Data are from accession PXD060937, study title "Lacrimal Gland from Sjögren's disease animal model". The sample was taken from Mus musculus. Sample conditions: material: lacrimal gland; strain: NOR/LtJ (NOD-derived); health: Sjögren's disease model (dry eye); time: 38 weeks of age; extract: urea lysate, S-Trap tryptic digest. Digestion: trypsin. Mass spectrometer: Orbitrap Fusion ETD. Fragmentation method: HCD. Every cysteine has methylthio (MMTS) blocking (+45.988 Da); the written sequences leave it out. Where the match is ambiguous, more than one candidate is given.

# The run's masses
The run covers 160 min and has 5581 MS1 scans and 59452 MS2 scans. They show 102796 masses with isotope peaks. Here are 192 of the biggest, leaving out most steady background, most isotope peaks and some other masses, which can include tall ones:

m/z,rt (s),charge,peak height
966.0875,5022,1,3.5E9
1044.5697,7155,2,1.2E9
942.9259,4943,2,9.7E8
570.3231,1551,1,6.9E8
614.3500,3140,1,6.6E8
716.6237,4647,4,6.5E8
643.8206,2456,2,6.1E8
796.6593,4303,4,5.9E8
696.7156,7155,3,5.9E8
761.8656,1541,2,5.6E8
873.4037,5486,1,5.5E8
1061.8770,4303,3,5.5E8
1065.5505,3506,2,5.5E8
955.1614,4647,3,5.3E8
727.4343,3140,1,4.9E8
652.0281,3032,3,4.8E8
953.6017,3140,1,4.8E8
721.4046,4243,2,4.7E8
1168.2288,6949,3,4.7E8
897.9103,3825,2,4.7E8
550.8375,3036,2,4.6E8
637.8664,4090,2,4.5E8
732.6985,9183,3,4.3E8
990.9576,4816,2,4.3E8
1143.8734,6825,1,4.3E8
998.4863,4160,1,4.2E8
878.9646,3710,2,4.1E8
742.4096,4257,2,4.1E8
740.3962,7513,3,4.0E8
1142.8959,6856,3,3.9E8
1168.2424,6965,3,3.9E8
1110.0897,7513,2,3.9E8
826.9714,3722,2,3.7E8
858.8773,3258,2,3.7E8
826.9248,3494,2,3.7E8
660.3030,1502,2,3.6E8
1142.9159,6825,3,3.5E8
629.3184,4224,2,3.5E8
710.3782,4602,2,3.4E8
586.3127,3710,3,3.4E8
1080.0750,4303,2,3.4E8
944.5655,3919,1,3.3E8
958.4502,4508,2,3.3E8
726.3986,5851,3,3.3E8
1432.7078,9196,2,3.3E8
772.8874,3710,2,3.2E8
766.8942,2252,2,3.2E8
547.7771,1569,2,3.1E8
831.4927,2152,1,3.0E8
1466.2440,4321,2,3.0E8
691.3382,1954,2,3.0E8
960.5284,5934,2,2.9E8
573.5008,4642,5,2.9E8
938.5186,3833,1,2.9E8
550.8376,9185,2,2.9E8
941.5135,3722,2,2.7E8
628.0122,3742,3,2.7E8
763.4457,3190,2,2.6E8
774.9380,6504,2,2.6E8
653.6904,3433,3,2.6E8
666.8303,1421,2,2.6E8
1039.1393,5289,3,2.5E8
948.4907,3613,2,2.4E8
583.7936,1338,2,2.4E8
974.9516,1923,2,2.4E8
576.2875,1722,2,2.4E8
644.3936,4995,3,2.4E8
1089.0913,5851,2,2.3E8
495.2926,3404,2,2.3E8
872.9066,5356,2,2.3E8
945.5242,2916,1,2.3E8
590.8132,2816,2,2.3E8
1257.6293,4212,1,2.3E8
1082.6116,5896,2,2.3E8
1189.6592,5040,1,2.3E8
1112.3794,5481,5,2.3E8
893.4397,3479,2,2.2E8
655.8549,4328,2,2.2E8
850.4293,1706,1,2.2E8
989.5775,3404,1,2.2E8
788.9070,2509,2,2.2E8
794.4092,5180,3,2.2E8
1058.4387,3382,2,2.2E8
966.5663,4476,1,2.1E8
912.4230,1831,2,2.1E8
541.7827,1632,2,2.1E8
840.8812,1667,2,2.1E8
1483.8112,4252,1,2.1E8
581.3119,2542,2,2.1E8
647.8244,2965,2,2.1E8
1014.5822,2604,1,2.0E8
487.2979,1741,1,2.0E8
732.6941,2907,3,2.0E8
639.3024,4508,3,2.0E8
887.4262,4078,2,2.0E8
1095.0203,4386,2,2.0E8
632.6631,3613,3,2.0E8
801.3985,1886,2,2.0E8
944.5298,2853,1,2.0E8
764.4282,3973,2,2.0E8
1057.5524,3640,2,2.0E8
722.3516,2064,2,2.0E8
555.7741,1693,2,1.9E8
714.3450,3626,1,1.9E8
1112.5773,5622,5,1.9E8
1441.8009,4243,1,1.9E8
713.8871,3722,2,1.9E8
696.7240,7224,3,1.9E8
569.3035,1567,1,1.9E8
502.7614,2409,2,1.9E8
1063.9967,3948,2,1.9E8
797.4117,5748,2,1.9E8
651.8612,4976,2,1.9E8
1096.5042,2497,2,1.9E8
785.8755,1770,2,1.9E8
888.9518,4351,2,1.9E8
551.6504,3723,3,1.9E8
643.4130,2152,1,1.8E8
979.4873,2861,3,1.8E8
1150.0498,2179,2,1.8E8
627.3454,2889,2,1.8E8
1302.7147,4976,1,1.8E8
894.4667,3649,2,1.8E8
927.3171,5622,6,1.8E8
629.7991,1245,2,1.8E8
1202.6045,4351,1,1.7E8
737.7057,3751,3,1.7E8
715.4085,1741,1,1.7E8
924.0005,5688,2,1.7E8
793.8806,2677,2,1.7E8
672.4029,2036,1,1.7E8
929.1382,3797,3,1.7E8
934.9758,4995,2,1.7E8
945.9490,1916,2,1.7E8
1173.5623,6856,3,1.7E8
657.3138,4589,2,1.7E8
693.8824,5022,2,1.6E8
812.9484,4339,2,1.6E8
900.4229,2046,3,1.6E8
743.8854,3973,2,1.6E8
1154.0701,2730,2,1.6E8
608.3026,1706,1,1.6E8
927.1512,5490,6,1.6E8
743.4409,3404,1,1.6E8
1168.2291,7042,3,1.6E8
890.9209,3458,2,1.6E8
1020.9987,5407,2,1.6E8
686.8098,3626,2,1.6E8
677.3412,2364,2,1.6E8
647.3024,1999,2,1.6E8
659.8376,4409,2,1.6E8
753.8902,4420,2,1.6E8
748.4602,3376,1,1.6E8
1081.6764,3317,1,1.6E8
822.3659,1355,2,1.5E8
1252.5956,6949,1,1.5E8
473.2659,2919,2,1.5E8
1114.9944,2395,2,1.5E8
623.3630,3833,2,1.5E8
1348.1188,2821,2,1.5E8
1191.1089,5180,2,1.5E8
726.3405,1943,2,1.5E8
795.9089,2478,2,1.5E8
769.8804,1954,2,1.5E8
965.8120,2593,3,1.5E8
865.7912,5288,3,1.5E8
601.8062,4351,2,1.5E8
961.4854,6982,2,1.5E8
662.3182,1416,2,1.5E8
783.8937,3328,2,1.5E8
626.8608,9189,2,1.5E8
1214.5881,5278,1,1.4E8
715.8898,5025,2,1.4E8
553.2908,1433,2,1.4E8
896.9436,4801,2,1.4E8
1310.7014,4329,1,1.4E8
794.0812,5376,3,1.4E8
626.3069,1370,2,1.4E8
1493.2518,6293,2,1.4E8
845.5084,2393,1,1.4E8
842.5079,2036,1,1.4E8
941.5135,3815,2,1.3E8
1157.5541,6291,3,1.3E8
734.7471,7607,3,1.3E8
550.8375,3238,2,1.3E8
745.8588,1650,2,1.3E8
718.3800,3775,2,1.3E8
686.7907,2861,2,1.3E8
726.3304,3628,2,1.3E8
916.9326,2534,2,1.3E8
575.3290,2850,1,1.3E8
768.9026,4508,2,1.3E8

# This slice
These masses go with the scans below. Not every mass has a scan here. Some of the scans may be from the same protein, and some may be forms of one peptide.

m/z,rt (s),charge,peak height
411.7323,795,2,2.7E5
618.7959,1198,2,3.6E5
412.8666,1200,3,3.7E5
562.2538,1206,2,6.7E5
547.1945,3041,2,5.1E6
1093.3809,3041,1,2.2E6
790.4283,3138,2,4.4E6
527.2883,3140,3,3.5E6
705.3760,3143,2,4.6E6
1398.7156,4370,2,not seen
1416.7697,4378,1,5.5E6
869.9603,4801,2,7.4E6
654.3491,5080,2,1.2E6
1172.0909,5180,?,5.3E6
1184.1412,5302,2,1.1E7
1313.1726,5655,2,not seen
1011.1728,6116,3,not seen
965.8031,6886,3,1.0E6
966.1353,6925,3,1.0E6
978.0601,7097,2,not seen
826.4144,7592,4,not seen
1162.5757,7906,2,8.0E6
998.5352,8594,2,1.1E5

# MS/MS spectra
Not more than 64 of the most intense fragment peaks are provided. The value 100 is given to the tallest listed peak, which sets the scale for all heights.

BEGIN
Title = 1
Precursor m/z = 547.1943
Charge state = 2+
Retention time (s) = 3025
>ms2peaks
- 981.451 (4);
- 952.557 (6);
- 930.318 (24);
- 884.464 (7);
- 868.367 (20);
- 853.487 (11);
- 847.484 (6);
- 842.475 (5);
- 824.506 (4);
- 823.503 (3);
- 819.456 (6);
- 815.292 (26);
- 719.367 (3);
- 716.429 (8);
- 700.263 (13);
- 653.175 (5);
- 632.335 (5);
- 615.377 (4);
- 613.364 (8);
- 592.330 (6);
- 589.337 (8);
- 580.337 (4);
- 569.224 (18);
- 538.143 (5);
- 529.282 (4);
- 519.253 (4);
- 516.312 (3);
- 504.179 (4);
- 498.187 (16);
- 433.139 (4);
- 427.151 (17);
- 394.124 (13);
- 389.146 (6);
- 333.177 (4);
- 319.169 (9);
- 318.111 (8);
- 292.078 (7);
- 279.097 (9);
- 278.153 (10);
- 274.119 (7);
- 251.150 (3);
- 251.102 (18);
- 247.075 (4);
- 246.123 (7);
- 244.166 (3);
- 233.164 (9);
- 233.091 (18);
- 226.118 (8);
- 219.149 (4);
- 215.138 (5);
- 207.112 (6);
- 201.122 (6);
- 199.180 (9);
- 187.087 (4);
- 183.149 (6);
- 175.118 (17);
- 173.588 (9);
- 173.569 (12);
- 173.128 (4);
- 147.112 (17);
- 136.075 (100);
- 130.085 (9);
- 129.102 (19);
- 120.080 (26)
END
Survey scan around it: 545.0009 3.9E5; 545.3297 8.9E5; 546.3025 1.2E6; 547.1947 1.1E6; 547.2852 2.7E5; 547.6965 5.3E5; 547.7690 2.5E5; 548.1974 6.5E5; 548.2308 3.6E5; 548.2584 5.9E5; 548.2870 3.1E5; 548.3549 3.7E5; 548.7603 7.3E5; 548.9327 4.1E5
First choice: YDDMAACMK (very high)
Protein: 14-3-3 protein zeta/delta (Ywhaz, P63101)
Peak labels: y1-H2O 129.102, y1-NH3 130.085, Imm-Y 136.075, y1 147.112, internal-DM 247.075, a2 251.102, internal-MAA 274.119, y2 278.153, b2 279.097, internal-AAC 292.078, internal-DMA 318.111, internal-DMAA 389.146, b3 394.124, y3 427.151, internal-DDMA 433.139, y4 498.187, y5 569.224, y6 700.263, y7 815.292, y8 930.318
Likely co-fragmented peptide: FLSDPQVHTVLVER (3+, m/z 547.30): y1 175.118, y4 516.312, y5 615.377, y6 716.429, y7 853.487, y8 952.557

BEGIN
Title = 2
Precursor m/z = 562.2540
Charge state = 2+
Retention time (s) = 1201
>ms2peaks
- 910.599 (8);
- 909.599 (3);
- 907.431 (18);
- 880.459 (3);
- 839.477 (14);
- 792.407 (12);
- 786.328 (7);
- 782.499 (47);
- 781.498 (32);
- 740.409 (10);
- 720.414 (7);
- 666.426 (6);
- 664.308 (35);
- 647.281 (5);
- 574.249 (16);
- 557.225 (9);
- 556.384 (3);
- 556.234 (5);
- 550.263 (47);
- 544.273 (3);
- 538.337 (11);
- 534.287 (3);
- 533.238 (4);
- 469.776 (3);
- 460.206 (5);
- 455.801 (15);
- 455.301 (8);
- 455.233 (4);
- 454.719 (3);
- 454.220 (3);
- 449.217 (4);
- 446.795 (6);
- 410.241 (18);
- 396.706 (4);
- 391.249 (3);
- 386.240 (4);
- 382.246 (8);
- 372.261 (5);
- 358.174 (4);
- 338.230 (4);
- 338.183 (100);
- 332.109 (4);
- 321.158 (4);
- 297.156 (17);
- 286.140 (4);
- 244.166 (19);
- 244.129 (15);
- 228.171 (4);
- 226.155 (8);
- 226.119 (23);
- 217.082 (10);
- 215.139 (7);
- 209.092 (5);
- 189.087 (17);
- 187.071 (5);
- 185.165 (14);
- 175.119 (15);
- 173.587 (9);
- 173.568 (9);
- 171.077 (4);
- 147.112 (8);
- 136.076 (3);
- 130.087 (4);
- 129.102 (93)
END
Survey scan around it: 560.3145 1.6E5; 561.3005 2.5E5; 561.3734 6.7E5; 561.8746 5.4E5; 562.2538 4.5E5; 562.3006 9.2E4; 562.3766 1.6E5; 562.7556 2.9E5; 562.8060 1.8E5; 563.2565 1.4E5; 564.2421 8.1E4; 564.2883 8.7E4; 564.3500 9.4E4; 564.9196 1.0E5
First choice: SEDKNPDYR (very high)
Protein: Junction plakoglobin (Jup, Q02257)
Peak labels: Imm-Y 136.076, y1 175.119, a2 189.087, b2 217.082, y2-NH3 321.158, b3 332.109, y2 338.183, internal-DKN 358.174, y6++ 396.706, y7++ 454.220, y7++ iso1 454.719, b4 460.206, y4-NH3 533.238, y4 550.263, b5-H2O 556.234, b5-NH3 557.225, b5 574.249, y5-NH3 647.281, y5 664.308, b7 786.328, y6 792.407, y7 907.431

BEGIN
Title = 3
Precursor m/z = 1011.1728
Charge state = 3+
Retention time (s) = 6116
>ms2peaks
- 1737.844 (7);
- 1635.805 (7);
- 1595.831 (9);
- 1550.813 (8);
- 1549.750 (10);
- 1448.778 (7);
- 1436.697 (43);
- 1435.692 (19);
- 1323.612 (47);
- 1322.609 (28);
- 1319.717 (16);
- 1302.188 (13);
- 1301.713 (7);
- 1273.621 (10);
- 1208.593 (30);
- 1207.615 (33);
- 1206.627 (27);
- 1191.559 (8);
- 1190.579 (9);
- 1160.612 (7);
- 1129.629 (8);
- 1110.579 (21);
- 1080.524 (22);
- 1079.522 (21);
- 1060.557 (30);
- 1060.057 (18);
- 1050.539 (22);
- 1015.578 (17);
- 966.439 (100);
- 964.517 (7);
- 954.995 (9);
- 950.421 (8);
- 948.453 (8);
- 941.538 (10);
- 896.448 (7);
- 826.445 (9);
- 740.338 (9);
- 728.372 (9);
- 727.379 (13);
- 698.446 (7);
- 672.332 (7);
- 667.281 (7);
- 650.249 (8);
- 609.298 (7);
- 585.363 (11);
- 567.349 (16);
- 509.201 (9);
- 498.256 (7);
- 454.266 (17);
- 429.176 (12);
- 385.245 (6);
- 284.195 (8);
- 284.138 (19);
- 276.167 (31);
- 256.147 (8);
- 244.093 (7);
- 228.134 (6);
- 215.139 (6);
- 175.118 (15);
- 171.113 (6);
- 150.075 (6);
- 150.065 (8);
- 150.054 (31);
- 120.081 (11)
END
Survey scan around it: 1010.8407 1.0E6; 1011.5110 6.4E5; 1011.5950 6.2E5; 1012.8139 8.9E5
First choice: AENNPWVTPIADQFQLGVSHVFEYIR via the M+1 peak (low); AENNPWVTPIADQFQ[Deamidated]LGVSHVFEYIR (very low)
Protein: Ras suppressor protein 1 (Rsu1, Q9D031)
Peak labels under the best match: Imm-F 120.081, y1 175.118, b4 429.176, b5-NH3 509.201, internal-PIADQF 672.332, y5 727.379, y6 826.445, y16++ 954.995, y8 1050.539, y18++ 1060.057, y18++ iso1 1060.557, y19++ 1110.579, y10 1206.627, y11-H2O 1301.713, y11 1319.717, b13 1436.697

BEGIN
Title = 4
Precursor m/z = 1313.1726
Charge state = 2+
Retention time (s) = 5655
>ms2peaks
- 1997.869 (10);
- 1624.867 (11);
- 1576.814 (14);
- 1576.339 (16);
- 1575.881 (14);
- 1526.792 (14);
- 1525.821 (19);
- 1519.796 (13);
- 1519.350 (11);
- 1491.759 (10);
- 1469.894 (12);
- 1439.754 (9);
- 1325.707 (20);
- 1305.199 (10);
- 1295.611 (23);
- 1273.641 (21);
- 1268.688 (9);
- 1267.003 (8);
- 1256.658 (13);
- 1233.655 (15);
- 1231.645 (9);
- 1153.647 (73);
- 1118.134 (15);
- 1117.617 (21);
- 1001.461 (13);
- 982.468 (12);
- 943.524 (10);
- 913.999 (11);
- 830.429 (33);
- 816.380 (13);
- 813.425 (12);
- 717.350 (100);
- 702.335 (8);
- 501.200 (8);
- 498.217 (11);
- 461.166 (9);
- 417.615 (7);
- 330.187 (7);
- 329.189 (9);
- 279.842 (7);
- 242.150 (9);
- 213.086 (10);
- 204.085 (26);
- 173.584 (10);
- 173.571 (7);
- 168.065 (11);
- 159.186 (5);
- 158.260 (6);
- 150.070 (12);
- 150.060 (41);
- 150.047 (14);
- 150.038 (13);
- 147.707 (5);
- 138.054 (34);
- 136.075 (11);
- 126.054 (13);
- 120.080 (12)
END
First choice: LFDDPDLGGAVSLGDPLLLPAASESR (high)
Protein: HCLS1-binding protein 3 (Hs1bp3, Q3TC93)
Peak labels: Imm-F 120.080, y7 717.350, y8-NH3 813.425, b7 816.380, y8 830.429, y9 943.524, b10 1001.461, y11 1153.647, y12 1268.688, y13 1325.707, y15 1525.821, y16 1624.867

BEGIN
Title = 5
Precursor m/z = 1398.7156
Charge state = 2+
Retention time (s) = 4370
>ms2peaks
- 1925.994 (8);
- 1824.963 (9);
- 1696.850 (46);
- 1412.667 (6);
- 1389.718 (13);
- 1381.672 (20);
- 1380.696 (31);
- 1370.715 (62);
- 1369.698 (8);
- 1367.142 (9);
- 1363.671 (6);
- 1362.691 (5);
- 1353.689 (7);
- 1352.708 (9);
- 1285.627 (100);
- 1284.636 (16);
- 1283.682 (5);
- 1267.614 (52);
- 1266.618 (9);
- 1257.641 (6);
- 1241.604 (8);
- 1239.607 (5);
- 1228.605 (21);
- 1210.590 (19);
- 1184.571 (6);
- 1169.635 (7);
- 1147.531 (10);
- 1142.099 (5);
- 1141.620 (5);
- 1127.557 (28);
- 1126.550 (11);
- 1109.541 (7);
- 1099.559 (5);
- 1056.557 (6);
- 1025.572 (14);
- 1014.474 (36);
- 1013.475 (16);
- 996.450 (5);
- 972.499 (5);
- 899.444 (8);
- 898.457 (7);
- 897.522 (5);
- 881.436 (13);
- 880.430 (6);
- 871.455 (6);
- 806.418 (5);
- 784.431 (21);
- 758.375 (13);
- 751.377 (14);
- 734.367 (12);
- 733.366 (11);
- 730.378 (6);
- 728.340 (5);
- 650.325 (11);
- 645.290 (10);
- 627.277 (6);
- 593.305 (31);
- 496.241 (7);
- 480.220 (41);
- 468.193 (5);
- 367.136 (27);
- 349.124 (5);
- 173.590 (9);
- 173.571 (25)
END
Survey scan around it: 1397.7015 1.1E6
First choice: EVLGDMLLTKPTEASADQLPSPSQLR (high)
Protein: 1-phosphatidylinositol 4,5-bisphosphate phosphodiesterase gamma-2 (Plcg2, Q8CIH5)
Peak labels: b5-H2O 496.241, b6-H2O 627.277, b6 645.290, a7 730.378, b7 758.375, y7 784.431, b8 871.455, y8 897.522, b9 972.499, y9 1025.572, y21++ 1142.099, y13 1369.698, prec-H2O++ 1389.718, y16 1696.850, y17 1824.963, y18 1925.994

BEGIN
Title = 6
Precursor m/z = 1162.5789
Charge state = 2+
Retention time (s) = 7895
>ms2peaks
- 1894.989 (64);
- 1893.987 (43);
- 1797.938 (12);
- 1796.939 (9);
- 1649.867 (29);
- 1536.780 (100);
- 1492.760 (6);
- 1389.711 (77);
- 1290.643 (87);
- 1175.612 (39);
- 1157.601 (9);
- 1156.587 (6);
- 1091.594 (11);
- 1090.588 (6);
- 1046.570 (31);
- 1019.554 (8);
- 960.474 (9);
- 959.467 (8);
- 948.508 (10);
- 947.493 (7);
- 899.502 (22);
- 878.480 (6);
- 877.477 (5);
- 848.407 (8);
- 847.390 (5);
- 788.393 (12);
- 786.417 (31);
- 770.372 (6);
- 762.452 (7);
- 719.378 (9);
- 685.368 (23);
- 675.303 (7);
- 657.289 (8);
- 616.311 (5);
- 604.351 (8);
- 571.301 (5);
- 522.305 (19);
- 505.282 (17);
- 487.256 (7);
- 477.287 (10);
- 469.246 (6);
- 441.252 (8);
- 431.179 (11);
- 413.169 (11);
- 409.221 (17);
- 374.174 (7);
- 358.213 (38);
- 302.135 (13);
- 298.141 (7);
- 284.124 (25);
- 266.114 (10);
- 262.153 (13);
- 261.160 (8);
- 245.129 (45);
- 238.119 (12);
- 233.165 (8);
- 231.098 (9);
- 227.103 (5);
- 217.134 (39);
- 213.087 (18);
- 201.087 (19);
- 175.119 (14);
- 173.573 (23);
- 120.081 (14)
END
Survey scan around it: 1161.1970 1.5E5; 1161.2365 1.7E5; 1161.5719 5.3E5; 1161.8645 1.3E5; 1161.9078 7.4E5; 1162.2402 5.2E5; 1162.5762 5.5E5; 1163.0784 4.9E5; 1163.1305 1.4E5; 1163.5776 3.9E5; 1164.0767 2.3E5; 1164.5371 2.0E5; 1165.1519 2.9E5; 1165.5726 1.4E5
First choice: ETAEPFLFVDEFLTYLFSR (very high)
Protein: 1-phosphatidylinositol 4,5-bisphosphate phosphodiesterase gamma-2 (Plcg2, Q8CIH5)
Peak labels: Imm-F 120.081, y1 175.119, internal-AE 201.087, b2-H2O 213.087, internal-EP 227.103, b2 231.098, internal-FL-CO 233.165, y2-NH3 245.129, internal-FL 261.160, y2 262.153, b3-H2O 284.124, internal-AEP 298.141, b3 302.135, internal-PFL 358.213, internal-EPF 374.174, y3 409.221, b4-H2O 413.169, b4 431.179, internal-EPFL 487.256, y4-NH3 505.282, y4 522.305, internal-PFLFV 604.351, b6-H2O 657.289, b6 675.303, y5 685.368, internal-PFLFVD 719.378, b7-H2O 770.372, y6 786.417, b7 788.393, y7 899.502, y15++ 947.493, y8 1046.570, y9-H2O 1157.601, y9 1175.612, y10 1290.643, y11 1389.711, y12 1536.780, y13 1649.867, y14 1796.939, y14 iso1 1797.938, y15 1893.987, y15 iso1 1894.989
Likely co-fragmented peptide: FPDMAANVIPVLMEFLSDSNEAAAADVLEFVR (3+, m/z 1161.24): y6 762.452, y7 877.477, b9 959.467, y9 1019.554, y10 1090.588

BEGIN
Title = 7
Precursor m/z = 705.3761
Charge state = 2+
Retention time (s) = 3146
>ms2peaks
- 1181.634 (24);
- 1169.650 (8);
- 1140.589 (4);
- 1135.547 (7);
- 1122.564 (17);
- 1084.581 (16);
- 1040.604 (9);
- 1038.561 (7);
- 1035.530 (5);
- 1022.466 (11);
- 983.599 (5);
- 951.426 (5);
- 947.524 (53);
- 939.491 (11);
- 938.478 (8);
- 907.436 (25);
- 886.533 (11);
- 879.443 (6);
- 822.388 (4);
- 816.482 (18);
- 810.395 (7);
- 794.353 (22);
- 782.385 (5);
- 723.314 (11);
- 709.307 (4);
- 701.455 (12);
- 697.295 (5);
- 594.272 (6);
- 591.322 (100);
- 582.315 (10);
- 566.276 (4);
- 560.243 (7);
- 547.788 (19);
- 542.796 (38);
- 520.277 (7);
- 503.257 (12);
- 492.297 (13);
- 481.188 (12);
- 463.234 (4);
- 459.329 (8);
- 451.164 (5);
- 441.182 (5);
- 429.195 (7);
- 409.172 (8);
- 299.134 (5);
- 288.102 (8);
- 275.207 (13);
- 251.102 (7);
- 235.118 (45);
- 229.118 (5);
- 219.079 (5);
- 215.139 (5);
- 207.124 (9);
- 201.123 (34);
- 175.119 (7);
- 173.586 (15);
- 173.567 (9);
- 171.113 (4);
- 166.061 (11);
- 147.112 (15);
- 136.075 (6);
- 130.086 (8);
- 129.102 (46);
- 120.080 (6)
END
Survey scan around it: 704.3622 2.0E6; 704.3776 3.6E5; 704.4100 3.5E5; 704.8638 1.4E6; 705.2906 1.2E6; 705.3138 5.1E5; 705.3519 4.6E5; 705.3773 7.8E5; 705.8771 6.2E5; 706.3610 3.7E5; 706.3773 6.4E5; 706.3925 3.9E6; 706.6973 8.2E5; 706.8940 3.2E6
First choice: DIPHMDIEALKK (very high)
Protein: Large ribosomal subunit protein uL1 (Rpl10a, P53026)
Peak labels: y1-H2O 129.102, y1-NH3 130.086, y1 147.112, a2 201.123, internal-PH-CO 207.124, b2 229.118, internal-PH 235.118, y2 275.207, y4 459.329, b4 463.234, internal-PHMD 481.188, y9++ 542.796, a5 566.276, y10-H2O++ 582.315, y10++ 591.322, b5 594.272, y6 701.455, b6 709.307, internal-PHMDIE 723.314, y7 816.482, b7 822.388, y8 947.524, b8 951.426, b9 1022.466, y9 1084.581, b10 1135.547, y10 1181.634

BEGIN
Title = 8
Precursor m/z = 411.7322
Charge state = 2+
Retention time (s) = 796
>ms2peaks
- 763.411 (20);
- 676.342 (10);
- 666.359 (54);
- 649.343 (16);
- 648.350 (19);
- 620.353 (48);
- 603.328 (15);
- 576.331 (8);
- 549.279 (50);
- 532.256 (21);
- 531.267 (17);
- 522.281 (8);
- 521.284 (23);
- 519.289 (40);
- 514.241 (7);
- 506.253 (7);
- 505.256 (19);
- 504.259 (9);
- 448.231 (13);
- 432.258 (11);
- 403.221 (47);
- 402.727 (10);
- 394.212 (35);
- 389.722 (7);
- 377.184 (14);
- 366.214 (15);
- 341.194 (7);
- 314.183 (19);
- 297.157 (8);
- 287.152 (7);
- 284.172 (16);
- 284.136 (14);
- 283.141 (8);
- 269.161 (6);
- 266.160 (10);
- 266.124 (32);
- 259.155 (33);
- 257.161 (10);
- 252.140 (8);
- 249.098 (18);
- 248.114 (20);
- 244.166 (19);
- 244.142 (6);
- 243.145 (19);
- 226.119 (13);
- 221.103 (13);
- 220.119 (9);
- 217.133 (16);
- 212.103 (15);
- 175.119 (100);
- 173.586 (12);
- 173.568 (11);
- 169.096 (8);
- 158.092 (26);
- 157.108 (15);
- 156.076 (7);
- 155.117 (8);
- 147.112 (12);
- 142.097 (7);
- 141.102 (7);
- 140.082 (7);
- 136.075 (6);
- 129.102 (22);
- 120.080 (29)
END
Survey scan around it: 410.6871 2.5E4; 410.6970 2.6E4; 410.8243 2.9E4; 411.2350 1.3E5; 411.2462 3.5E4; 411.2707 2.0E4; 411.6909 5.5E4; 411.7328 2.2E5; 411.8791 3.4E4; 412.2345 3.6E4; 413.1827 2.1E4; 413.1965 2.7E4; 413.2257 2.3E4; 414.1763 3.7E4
First choice: RFSGTVR (very high)
Protein: Large ribosomal subunit protein uL1 (Rpl10a, P53026)
Peak labels: Imm-F 120.080, y1-H2O 157.108, y1-NH3 158.092, y1 175.119, y2-NH3 257.161, b2-NH3 287.152, prec-H2O++ 402.727, prec-NH3++ 403.221, y4 432.258, b4 448.231, y5 519.289, a5 521.284, b5-H2O 531.267, b5-NH3 532.256, b5 549.279, a6 620.353, b6 648.350, y6 666.359

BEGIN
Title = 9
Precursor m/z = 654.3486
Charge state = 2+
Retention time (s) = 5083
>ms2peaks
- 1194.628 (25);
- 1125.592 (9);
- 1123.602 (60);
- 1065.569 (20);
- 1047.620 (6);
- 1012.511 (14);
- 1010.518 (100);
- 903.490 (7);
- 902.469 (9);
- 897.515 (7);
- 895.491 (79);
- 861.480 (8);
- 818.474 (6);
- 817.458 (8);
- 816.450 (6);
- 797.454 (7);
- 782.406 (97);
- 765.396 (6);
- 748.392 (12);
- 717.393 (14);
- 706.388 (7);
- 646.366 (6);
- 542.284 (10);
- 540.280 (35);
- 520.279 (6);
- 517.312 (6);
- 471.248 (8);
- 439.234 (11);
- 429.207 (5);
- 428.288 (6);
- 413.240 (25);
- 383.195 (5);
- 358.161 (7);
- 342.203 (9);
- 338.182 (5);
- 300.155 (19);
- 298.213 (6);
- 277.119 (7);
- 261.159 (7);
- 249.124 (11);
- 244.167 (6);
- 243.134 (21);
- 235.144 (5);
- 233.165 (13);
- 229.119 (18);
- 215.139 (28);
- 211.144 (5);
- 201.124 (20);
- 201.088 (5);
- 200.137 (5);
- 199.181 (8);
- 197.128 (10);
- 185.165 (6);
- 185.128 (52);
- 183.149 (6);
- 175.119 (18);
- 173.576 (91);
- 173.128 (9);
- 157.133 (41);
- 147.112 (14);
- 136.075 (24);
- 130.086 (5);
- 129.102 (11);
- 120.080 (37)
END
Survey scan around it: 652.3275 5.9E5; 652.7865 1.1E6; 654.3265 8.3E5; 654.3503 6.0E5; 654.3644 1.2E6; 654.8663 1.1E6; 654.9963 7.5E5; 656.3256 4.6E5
First choice: IEGFLDIMEIK (very high)
Protein: 1-phosphatidylinositol 4,5-bisphosphate phosphodiesterase gamma-2 (Plcg2, Q8CIH5)
Peak labels: Imm-F 120.080, y1-H2O 129.102, y1-NH3 130.086, y1 147.112, a2 215.139, b2 243.134, b3 300.155, b4-H2O 429.207, y4 520.279, y6 748.392, y7 861.480, y9 1065.569, y10 1194.628
Likely co-fragmented peptide: LALDIEITTYR (2+, m/z 654.37): y1 175.119, b2 185.128, b3 298.213, y2 338.182, b4 413.240, y3 439.234, y4 540.280, y6 782.406, y7 895.491, y8 1010.518, y9 1123.602

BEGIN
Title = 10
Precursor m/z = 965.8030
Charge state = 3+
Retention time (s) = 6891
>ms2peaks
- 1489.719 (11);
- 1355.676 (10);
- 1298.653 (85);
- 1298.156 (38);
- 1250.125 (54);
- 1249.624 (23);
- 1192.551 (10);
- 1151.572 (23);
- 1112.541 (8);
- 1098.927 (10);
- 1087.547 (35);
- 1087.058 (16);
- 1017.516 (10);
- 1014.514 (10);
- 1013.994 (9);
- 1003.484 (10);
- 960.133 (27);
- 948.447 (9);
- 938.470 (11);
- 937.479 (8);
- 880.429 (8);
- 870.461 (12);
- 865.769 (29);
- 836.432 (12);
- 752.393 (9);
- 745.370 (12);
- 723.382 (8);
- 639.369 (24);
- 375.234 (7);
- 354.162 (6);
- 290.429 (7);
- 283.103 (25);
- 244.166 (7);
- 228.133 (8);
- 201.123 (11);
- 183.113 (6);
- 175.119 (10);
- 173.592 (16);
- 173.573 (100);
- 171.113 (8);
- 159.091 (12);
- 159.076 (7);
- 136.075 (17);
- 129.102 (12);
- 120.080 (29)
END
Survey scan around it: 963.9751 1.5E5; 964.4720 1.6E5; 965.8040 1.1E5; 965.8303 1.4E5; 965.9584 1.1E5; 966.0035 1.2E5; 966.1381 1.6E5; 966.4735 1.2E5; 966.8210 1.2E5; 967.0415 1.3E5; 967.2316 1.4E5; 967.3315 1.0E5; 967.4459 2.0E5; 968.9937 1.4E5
First choice: QGDPPVEFATDRVEELFEWFQSIR (high)
Protein: 1-phosphatidylinositol 4,5-bisphosphate phosphodiesterase gamma-2 (Plcg2, Q8CIH5)
Peak labels: Imm-F 120.080, Imm-W 159.091, y1 175.119, b3-H2O 283.103, y3 375.234, y6 836.432, y21+++ 865.769, y7-NH3 948.447, prec-NH3+++ 960.133, y17++ 1087.058, y8 1112.541, y18++ 1151.572, y20++ 1249.624, y20++ iso1 1250.125, y21++ 1298.156, y21++ iso1 1298.653, y22++ 1355.676

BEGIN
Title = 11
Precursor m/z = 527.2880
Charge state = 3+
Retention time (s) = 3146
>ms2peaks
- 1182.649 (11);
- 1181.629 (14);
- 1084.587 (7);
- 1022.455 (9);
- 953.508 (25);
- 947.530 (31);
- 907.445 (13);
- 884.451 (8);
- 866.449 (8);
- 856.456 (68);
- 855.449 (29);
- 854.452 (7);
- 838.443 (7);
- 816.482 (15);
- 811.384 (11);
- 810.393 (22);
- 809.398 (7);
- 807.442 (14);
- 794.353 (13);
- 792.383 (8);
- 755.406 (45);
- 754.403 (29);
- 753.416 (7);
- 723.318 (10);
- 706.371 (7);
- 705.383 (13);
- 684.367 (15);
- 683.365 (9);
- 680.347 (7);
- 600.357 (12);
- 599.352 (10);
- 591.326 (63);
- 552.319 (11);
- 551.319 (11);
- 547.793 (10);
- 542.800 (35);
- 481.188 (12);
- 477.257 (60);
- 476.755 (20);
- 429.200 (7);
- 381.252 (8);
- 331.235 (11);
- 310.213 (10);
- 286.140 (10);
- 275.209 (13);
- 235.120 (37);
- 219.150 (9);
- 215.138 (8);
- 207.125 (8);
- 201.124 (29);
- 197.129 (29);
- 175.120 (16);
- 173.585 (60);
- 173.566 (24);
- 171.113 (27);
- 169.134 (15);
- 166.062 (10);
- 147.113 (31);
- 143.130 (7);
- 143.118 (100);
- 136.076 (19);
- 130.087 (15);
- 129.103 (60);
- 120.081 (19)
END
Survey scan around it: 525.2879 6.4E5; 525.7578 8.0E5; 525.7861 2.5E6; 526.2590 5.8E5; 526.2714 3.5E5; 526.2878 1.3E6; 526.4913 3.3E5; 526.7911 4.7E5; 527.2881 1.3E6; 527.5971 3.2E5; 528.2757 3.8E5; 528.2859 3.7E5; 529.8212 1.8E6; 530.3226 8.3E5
Against scan 7, the neutral mass is about 170.10 Da heavier. Shared peaks include scan 7's y1, y2, y7, y8, y9, y9++, y10 and y10++.
First choice: AVDIPHMDIEALKK (very high)
Protein: Large ribosomal subunit protein uL1 (Rpl10a, P53026)
Peak labels: y1-H2O 129.103, y1-NH3 130.087, a2 143.118, y1 147.113, b2 171.113, y2 275.209, b3 286.140, internal-DIEA 429.200, internal-PHMD 481.188, y9++ 542.800, y10++ 591.326, y12++ 705.383, internal-PHMDIE 723.318, y7 816.482, y8 947.530, y9 1084.587, y10 1181.629

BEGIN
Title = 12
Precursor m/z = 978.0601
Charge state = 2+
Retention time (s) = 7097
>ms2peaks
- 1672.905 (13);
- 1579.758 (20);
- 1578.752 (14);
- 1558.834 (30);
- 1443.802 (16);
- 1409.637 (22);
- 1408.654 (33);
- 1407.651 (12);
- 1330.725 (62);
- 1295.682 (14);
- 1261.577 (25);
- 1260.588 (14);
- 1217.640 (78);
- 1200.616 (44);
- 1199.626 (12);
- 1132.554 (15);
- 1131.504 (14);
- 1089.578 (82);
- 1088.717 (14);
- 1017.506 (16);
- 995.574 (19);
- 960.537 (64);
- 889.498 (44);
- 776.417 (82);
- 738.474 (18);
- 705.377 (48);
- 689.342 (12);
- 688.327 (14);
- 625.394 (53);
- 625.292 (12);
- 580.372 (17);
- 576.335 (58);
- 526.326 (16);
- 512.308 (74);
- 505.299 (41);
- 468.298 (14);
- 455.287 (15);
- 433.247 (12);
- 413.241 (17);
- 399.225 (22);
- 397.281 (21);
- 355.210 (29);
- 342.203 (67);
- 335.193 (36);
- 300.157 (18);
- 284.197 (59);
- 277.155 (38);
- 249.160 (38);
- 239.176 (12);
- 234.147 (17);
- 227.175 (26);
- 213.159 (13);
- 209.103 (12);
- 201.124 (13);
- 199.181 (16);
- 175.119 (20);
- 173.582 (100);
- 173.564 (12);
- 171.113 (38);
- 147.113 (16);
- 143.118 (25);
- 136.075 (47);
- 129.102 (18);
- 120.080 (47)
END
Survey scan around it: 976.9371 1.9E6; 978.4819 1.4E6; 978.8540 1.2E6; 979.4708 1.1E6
First choice: AVILDLLQEALAEAGLTSK (very high)
Protein: tRNA N6-adenosine threonylcarbamoyltransferase (Osgep, Q8BWU5)
Peak labels: y1-H2O 129.102, a2 143.118, y1 147.113, b2 171.113, internal-IL-CO 199.181, internal-VI 213.159, internal-IL 227.175, y2 234.147, b3 284.197, y3 335.193, internal-ILD 342.203, b4 397.281, internal-ILDL 455.287, y5 505.299, b5 512.308, y6 576.335, b6 625.394, y7 705.377, b7 738.474, y8 776.417, y9 889.498, y10 960.537, b9 995.574, y11 1089.578, y12-H2O 1199.626, y12-NH3 1200.616, y12 1217.640, y13 1330.725, y14 1443.802, y15 1558.834

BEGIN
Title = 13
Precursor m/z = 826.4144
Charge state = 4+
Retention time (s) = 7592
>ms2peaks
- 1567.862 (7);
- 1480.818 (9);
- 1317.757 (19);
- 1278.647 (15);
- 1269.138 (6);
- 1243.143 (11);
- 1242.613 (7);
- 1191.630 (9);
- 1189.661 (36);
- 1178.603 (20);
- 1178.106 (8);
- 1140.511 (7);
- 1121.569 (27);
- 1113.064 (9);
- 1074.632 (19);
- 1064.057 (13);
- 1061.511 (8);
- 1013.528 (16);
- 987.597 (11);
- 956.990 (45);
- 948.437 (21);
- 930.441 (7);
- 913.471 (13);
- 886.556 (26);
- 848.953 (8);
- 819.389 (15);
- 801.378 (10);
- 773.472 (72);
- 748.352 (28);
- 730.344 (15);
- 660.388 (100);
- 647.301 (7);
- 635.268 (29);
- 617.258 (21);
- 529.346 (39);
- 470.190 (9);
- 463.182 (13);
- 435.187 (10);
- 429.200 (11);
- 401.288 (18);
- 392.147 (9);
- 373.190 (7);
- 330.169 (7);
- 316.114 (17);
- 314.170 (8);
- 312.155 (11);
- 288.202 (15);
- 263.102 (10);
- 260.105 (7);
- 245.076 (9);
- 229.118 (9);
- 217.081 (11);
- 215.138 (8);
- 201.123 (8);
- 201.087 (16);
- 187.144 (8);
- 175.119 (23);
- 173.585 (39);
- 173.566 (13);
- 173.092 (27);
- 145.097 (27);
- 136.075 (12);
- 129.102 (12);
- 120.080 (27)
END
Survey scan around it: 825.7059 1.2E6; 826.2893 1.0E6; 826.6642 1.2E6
First choice: TAFDEAIAELDTLSEESYKDSTLIMQLLR (very high)
Protein: 14-3-3 protein zeta/delta (Ywhaz, P63101)
Peak labels: Imm-F 120.080, Imm-Y 136.075, a2 145.097, b2 173.092, y1 175.119, internal-TL-CO 187.144, internal-EA 201.087, internal-LS 201.123, internal-TL 215.138, internal-DT 217.081, internal-LD 229.118, internal-DE 245.076, internal-MQ 260.105, internal-FD 263.102, y2 288.202, internal-LDT-H2O 312.155, internal-EAI 314.170, internal-DEA 316.114, internal-LDT 330.169, internal-IMQ 373.190, internal-FDE 392.147, y3 401.288, internal-DEAI 429.200, b4 435.187, internal-AFDE 463.182, y4 529.346, b6-H2O 617.258, b6 635.268, y5 660.388, b7-H2O 730.344, b7 748.352, y6 773.472, b8-H2O 801.378, b8 819.389, y14++ 848.953, y7 886.556, y15++ 913.471, b9 948.437, y16++ 956.990, y8 987.597, y17++ 1013.528, b10 1061.511, y18++ 1064.057, y9 1074.632, y19-NH3++ 1113.064, y19++ 1121.569, y20++ 1178.106, y20++ iso1 1178.603, y10 1189.661, y22-H2O++ 1269.138, y11 1317.757, y12 1480.818, y13 1567.862

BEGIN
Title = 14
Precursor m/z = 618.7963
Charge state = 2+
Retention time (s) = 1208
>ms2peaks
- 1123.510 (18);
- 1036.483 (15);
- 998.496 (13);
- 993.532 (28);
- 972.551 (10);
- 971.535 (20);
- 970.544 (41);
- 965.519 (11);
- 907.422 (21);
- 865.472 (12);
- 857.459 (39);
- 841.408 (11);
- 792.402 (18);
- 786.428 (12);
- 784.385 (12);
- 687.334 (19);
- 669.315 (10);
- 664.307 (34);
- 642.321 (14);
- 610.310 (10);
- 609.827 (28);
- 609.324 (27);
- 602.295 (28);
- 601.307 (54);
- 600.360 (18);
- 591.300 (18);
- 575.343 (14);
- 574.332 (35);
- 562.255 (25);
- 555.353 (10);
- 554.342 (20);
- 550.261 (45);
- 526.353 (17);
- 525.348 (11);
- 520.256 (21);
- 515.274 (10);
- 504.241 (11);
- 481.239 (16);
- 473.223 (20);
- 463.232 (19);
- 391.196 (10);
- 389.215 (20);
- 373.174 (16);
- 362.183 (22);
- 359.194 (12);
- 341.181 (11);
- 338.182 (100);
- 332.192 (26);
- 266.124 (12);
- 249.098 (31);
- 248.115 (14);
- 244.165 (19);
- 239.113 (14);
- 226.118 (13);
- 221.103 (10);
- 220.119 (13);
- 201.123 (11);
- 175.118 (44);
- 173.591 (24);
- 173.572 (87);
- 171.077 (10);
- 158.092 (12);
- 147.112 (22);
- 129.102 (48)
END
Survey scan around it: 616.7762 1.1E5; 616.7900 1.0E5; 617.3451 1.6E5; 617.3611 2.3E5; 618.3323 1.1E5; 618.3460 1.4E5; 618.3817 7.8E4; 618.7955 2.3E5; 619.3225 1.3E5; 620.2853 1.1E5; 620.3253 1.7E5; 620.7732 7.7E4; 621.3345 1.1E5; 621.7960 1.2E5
Relative to scan 2, this peptide measures about 113.08 Da heavier. Shared peaks include that scan's y1, y2, y4, y5, y6 and y7. Moved by the same mass: scan 2's b5 to 687.334 (b6 here).
First choice: ISEDKNPDYR (very high)
Protein: Junction plakoglobin (Jup, Q02257)
Peak labels: y1-NH3 158.092, y1 175.118, b2 201.123, y2 338.182, internal-EDK 373.174, y4 550.261, y9++ 562.255, y5 664.307, b6-H2O 669.315, b6 687.334, b7 784.385, y6 792.402, y7 907.422, y8 1036.483, y9 1123.510

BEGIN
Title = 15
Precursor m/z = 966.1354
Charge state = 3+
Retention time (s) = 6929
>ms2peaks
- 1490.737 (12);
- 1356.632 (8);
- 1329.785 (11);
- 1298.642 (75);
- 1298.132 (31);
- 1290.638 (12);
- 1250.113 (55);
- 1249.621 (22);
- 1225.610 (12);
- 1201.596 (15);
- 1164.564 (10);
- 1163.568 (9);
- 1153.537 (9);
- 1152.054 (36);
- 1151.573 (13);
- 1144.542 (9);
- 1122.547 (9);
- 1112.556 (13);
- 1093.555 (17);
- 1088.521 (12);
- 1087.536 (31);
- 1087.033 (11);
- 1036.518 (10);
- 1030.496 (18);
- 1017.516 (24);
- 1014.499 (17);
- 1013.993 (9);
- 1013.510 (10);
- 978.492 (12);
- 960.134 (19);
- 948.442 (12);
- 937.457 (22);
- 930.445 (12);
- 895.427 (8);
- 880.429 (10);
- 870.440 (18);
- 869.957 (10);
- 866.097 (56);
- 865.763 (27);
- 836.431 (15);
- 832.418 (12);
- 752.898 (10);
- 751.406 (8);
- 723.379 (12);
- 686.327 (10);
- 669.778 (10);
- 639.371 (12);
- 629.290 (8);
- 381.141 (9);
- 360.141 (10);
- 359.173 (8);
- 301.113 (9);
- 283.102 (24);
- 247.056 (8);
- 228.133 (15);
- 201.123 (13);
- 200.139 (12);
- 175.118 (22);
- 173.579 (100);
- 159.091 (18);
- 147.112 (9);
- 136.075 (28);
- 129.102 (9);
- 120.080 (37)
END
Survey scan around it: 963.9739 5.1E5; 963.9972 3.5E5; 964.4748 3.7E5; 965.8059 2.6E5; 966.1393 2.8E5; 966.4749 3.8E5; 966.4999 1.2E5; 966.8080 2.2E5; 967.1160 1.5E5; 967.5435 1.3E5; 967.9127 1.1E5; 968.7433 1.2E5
First choice: QGDPPVEFATDRVEELFEWFQSIR via the M+1 peak (moderate); QGDPPVEFATDRVEELFEWFQ[Deamidated]SIR (very low)
Protein: 1-phosphatidylinositol 4,5-bisphosphate phosphodiesterase gamma-2 (Plcg2, Q8CIH5)
Peak labels under the best match: Imm-F 120.080, Imm-W 159.091, y1 175.118, b3-H2O 283.102, b3 301.113, b4-NH3 381.141, y6 836.431, y21+++ 865.763, y21+++ iso1 866.097, y13++ 869.957, y7-NH3 948.442, prec-NH3+++ 960.134, y16++ 1013.510, b18++ 1030.496, y17++ 1087.033, y17++ iso1 1087.536, y8 1112.556, y18++ 1151.573, y20++ 1249.621, y20++ iso1 1250.113, y21++ 1298.132, y21++ iso1 1298.642

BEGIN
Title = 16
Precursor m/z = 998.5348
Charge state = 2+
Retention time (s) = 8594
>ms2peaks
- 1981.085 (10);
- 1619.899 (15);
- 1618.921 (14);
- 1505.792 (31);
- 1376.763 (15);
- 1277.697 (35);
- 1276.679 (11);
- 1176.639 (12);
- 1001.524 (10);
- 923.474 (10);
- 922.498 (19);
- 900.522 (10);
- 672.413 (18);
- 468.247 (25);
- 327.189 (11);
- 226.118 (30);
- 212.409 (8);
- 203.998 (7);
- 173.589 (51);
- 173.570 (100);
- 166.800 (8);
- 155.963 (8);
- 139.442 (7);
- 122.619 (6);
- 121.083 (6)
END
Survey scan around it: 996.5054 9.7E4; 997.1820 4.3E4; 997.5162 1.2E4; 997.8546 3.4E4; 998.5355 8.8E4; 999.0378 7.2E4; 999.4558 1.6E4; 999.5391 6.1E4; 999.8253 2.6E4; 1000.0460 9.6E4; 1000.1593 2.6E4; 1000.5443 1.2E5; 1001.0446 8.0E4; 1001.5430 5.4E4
First choice: no peptide assigned

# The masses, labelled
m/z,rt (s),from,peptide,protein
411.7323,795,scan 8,RFSGTVR,Rpl10a
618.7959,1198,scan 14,ISEDKNPDYR,Jup
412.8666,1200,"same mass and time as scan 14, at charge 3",ISEDKNPDYR,Jup
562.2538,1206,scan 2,SEDKNPDYR,Jup
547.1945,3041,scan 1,YDDMAACMK,Ywhaz
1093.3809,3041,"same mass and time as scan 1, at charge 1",YDDMAACMK,Ywhaz
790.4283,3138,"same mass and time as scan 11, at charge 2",AVDIPHMDIEALKK,Rpl10a
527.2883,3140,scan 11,AVDIPHMDIEALKK,Rpl10a
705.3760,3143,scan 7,DIPHMDIEALKK,Rpl10a
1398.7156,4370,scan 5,EVLGDMLLTKPTEASADQLPSPSQLR,Plcg2
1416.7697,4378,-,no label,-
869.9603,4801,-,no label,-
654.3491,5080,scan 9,IEGFLDIMEIK,Plcg2
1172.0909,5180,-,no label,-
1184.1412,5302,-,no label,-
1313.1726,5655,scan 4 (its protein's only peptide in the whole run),LFDDPDLGGAVSLGDPLLLPAASESR,Hs1bp3 (rests on one peptide)
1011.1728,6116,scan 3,AENNPWVTPIADQFQLGVSHVFEYIR via the M+1 peak (uncertain),Rsu1
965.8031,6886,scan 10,QGDPPVEFATDRVEELFEWFQSIR,Plcg2
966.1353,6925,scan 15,QGDPPVEFATDRVEELFEWFQSIR via the M+1 peak (uncertain),Plcg2
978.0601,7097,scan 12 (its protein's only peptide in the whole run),AVILDLLQEALAEAGLTSK,Osgep (rests on one peptide)
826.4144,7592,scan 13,TAFDEAIAELDTLSEESYKDSTLIMQLLR,Ywhaz
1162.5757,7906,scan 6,ETAEPFLFVDEFLTYLFSR,Plcg2
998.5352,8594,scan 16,no label,-

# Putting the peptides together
- Scans 1 and 13: 2 peptides of 14-3-3 protein zeta/delta (Ywhaz, P63101). These scans cover residues 19-27 and 194-222 of its 245 residues.
- Scans 2 and 14: 2 peptides of Junction plakoglobin (Jup, Q02257). These scans cover residues 652-661 of its 745 residues.
- Scans 5, 6, 9, 10 and 15: 4 peptides of 1-phosphatidylinositol 4,5-bisphosphate phosphodiesterase gamma-2 (Plcg2, Q8CIH5). These scans cover residues 61-71, 279-297, 423-448 and 881-904 of its 1265 residues.
- Scans 7, 8 and 11: 3 peptides of Large ribosomal subunit protein uL1 (Rpl10a, P53026). These scans cover residues 48-54 and 79-92 of its 217 residues.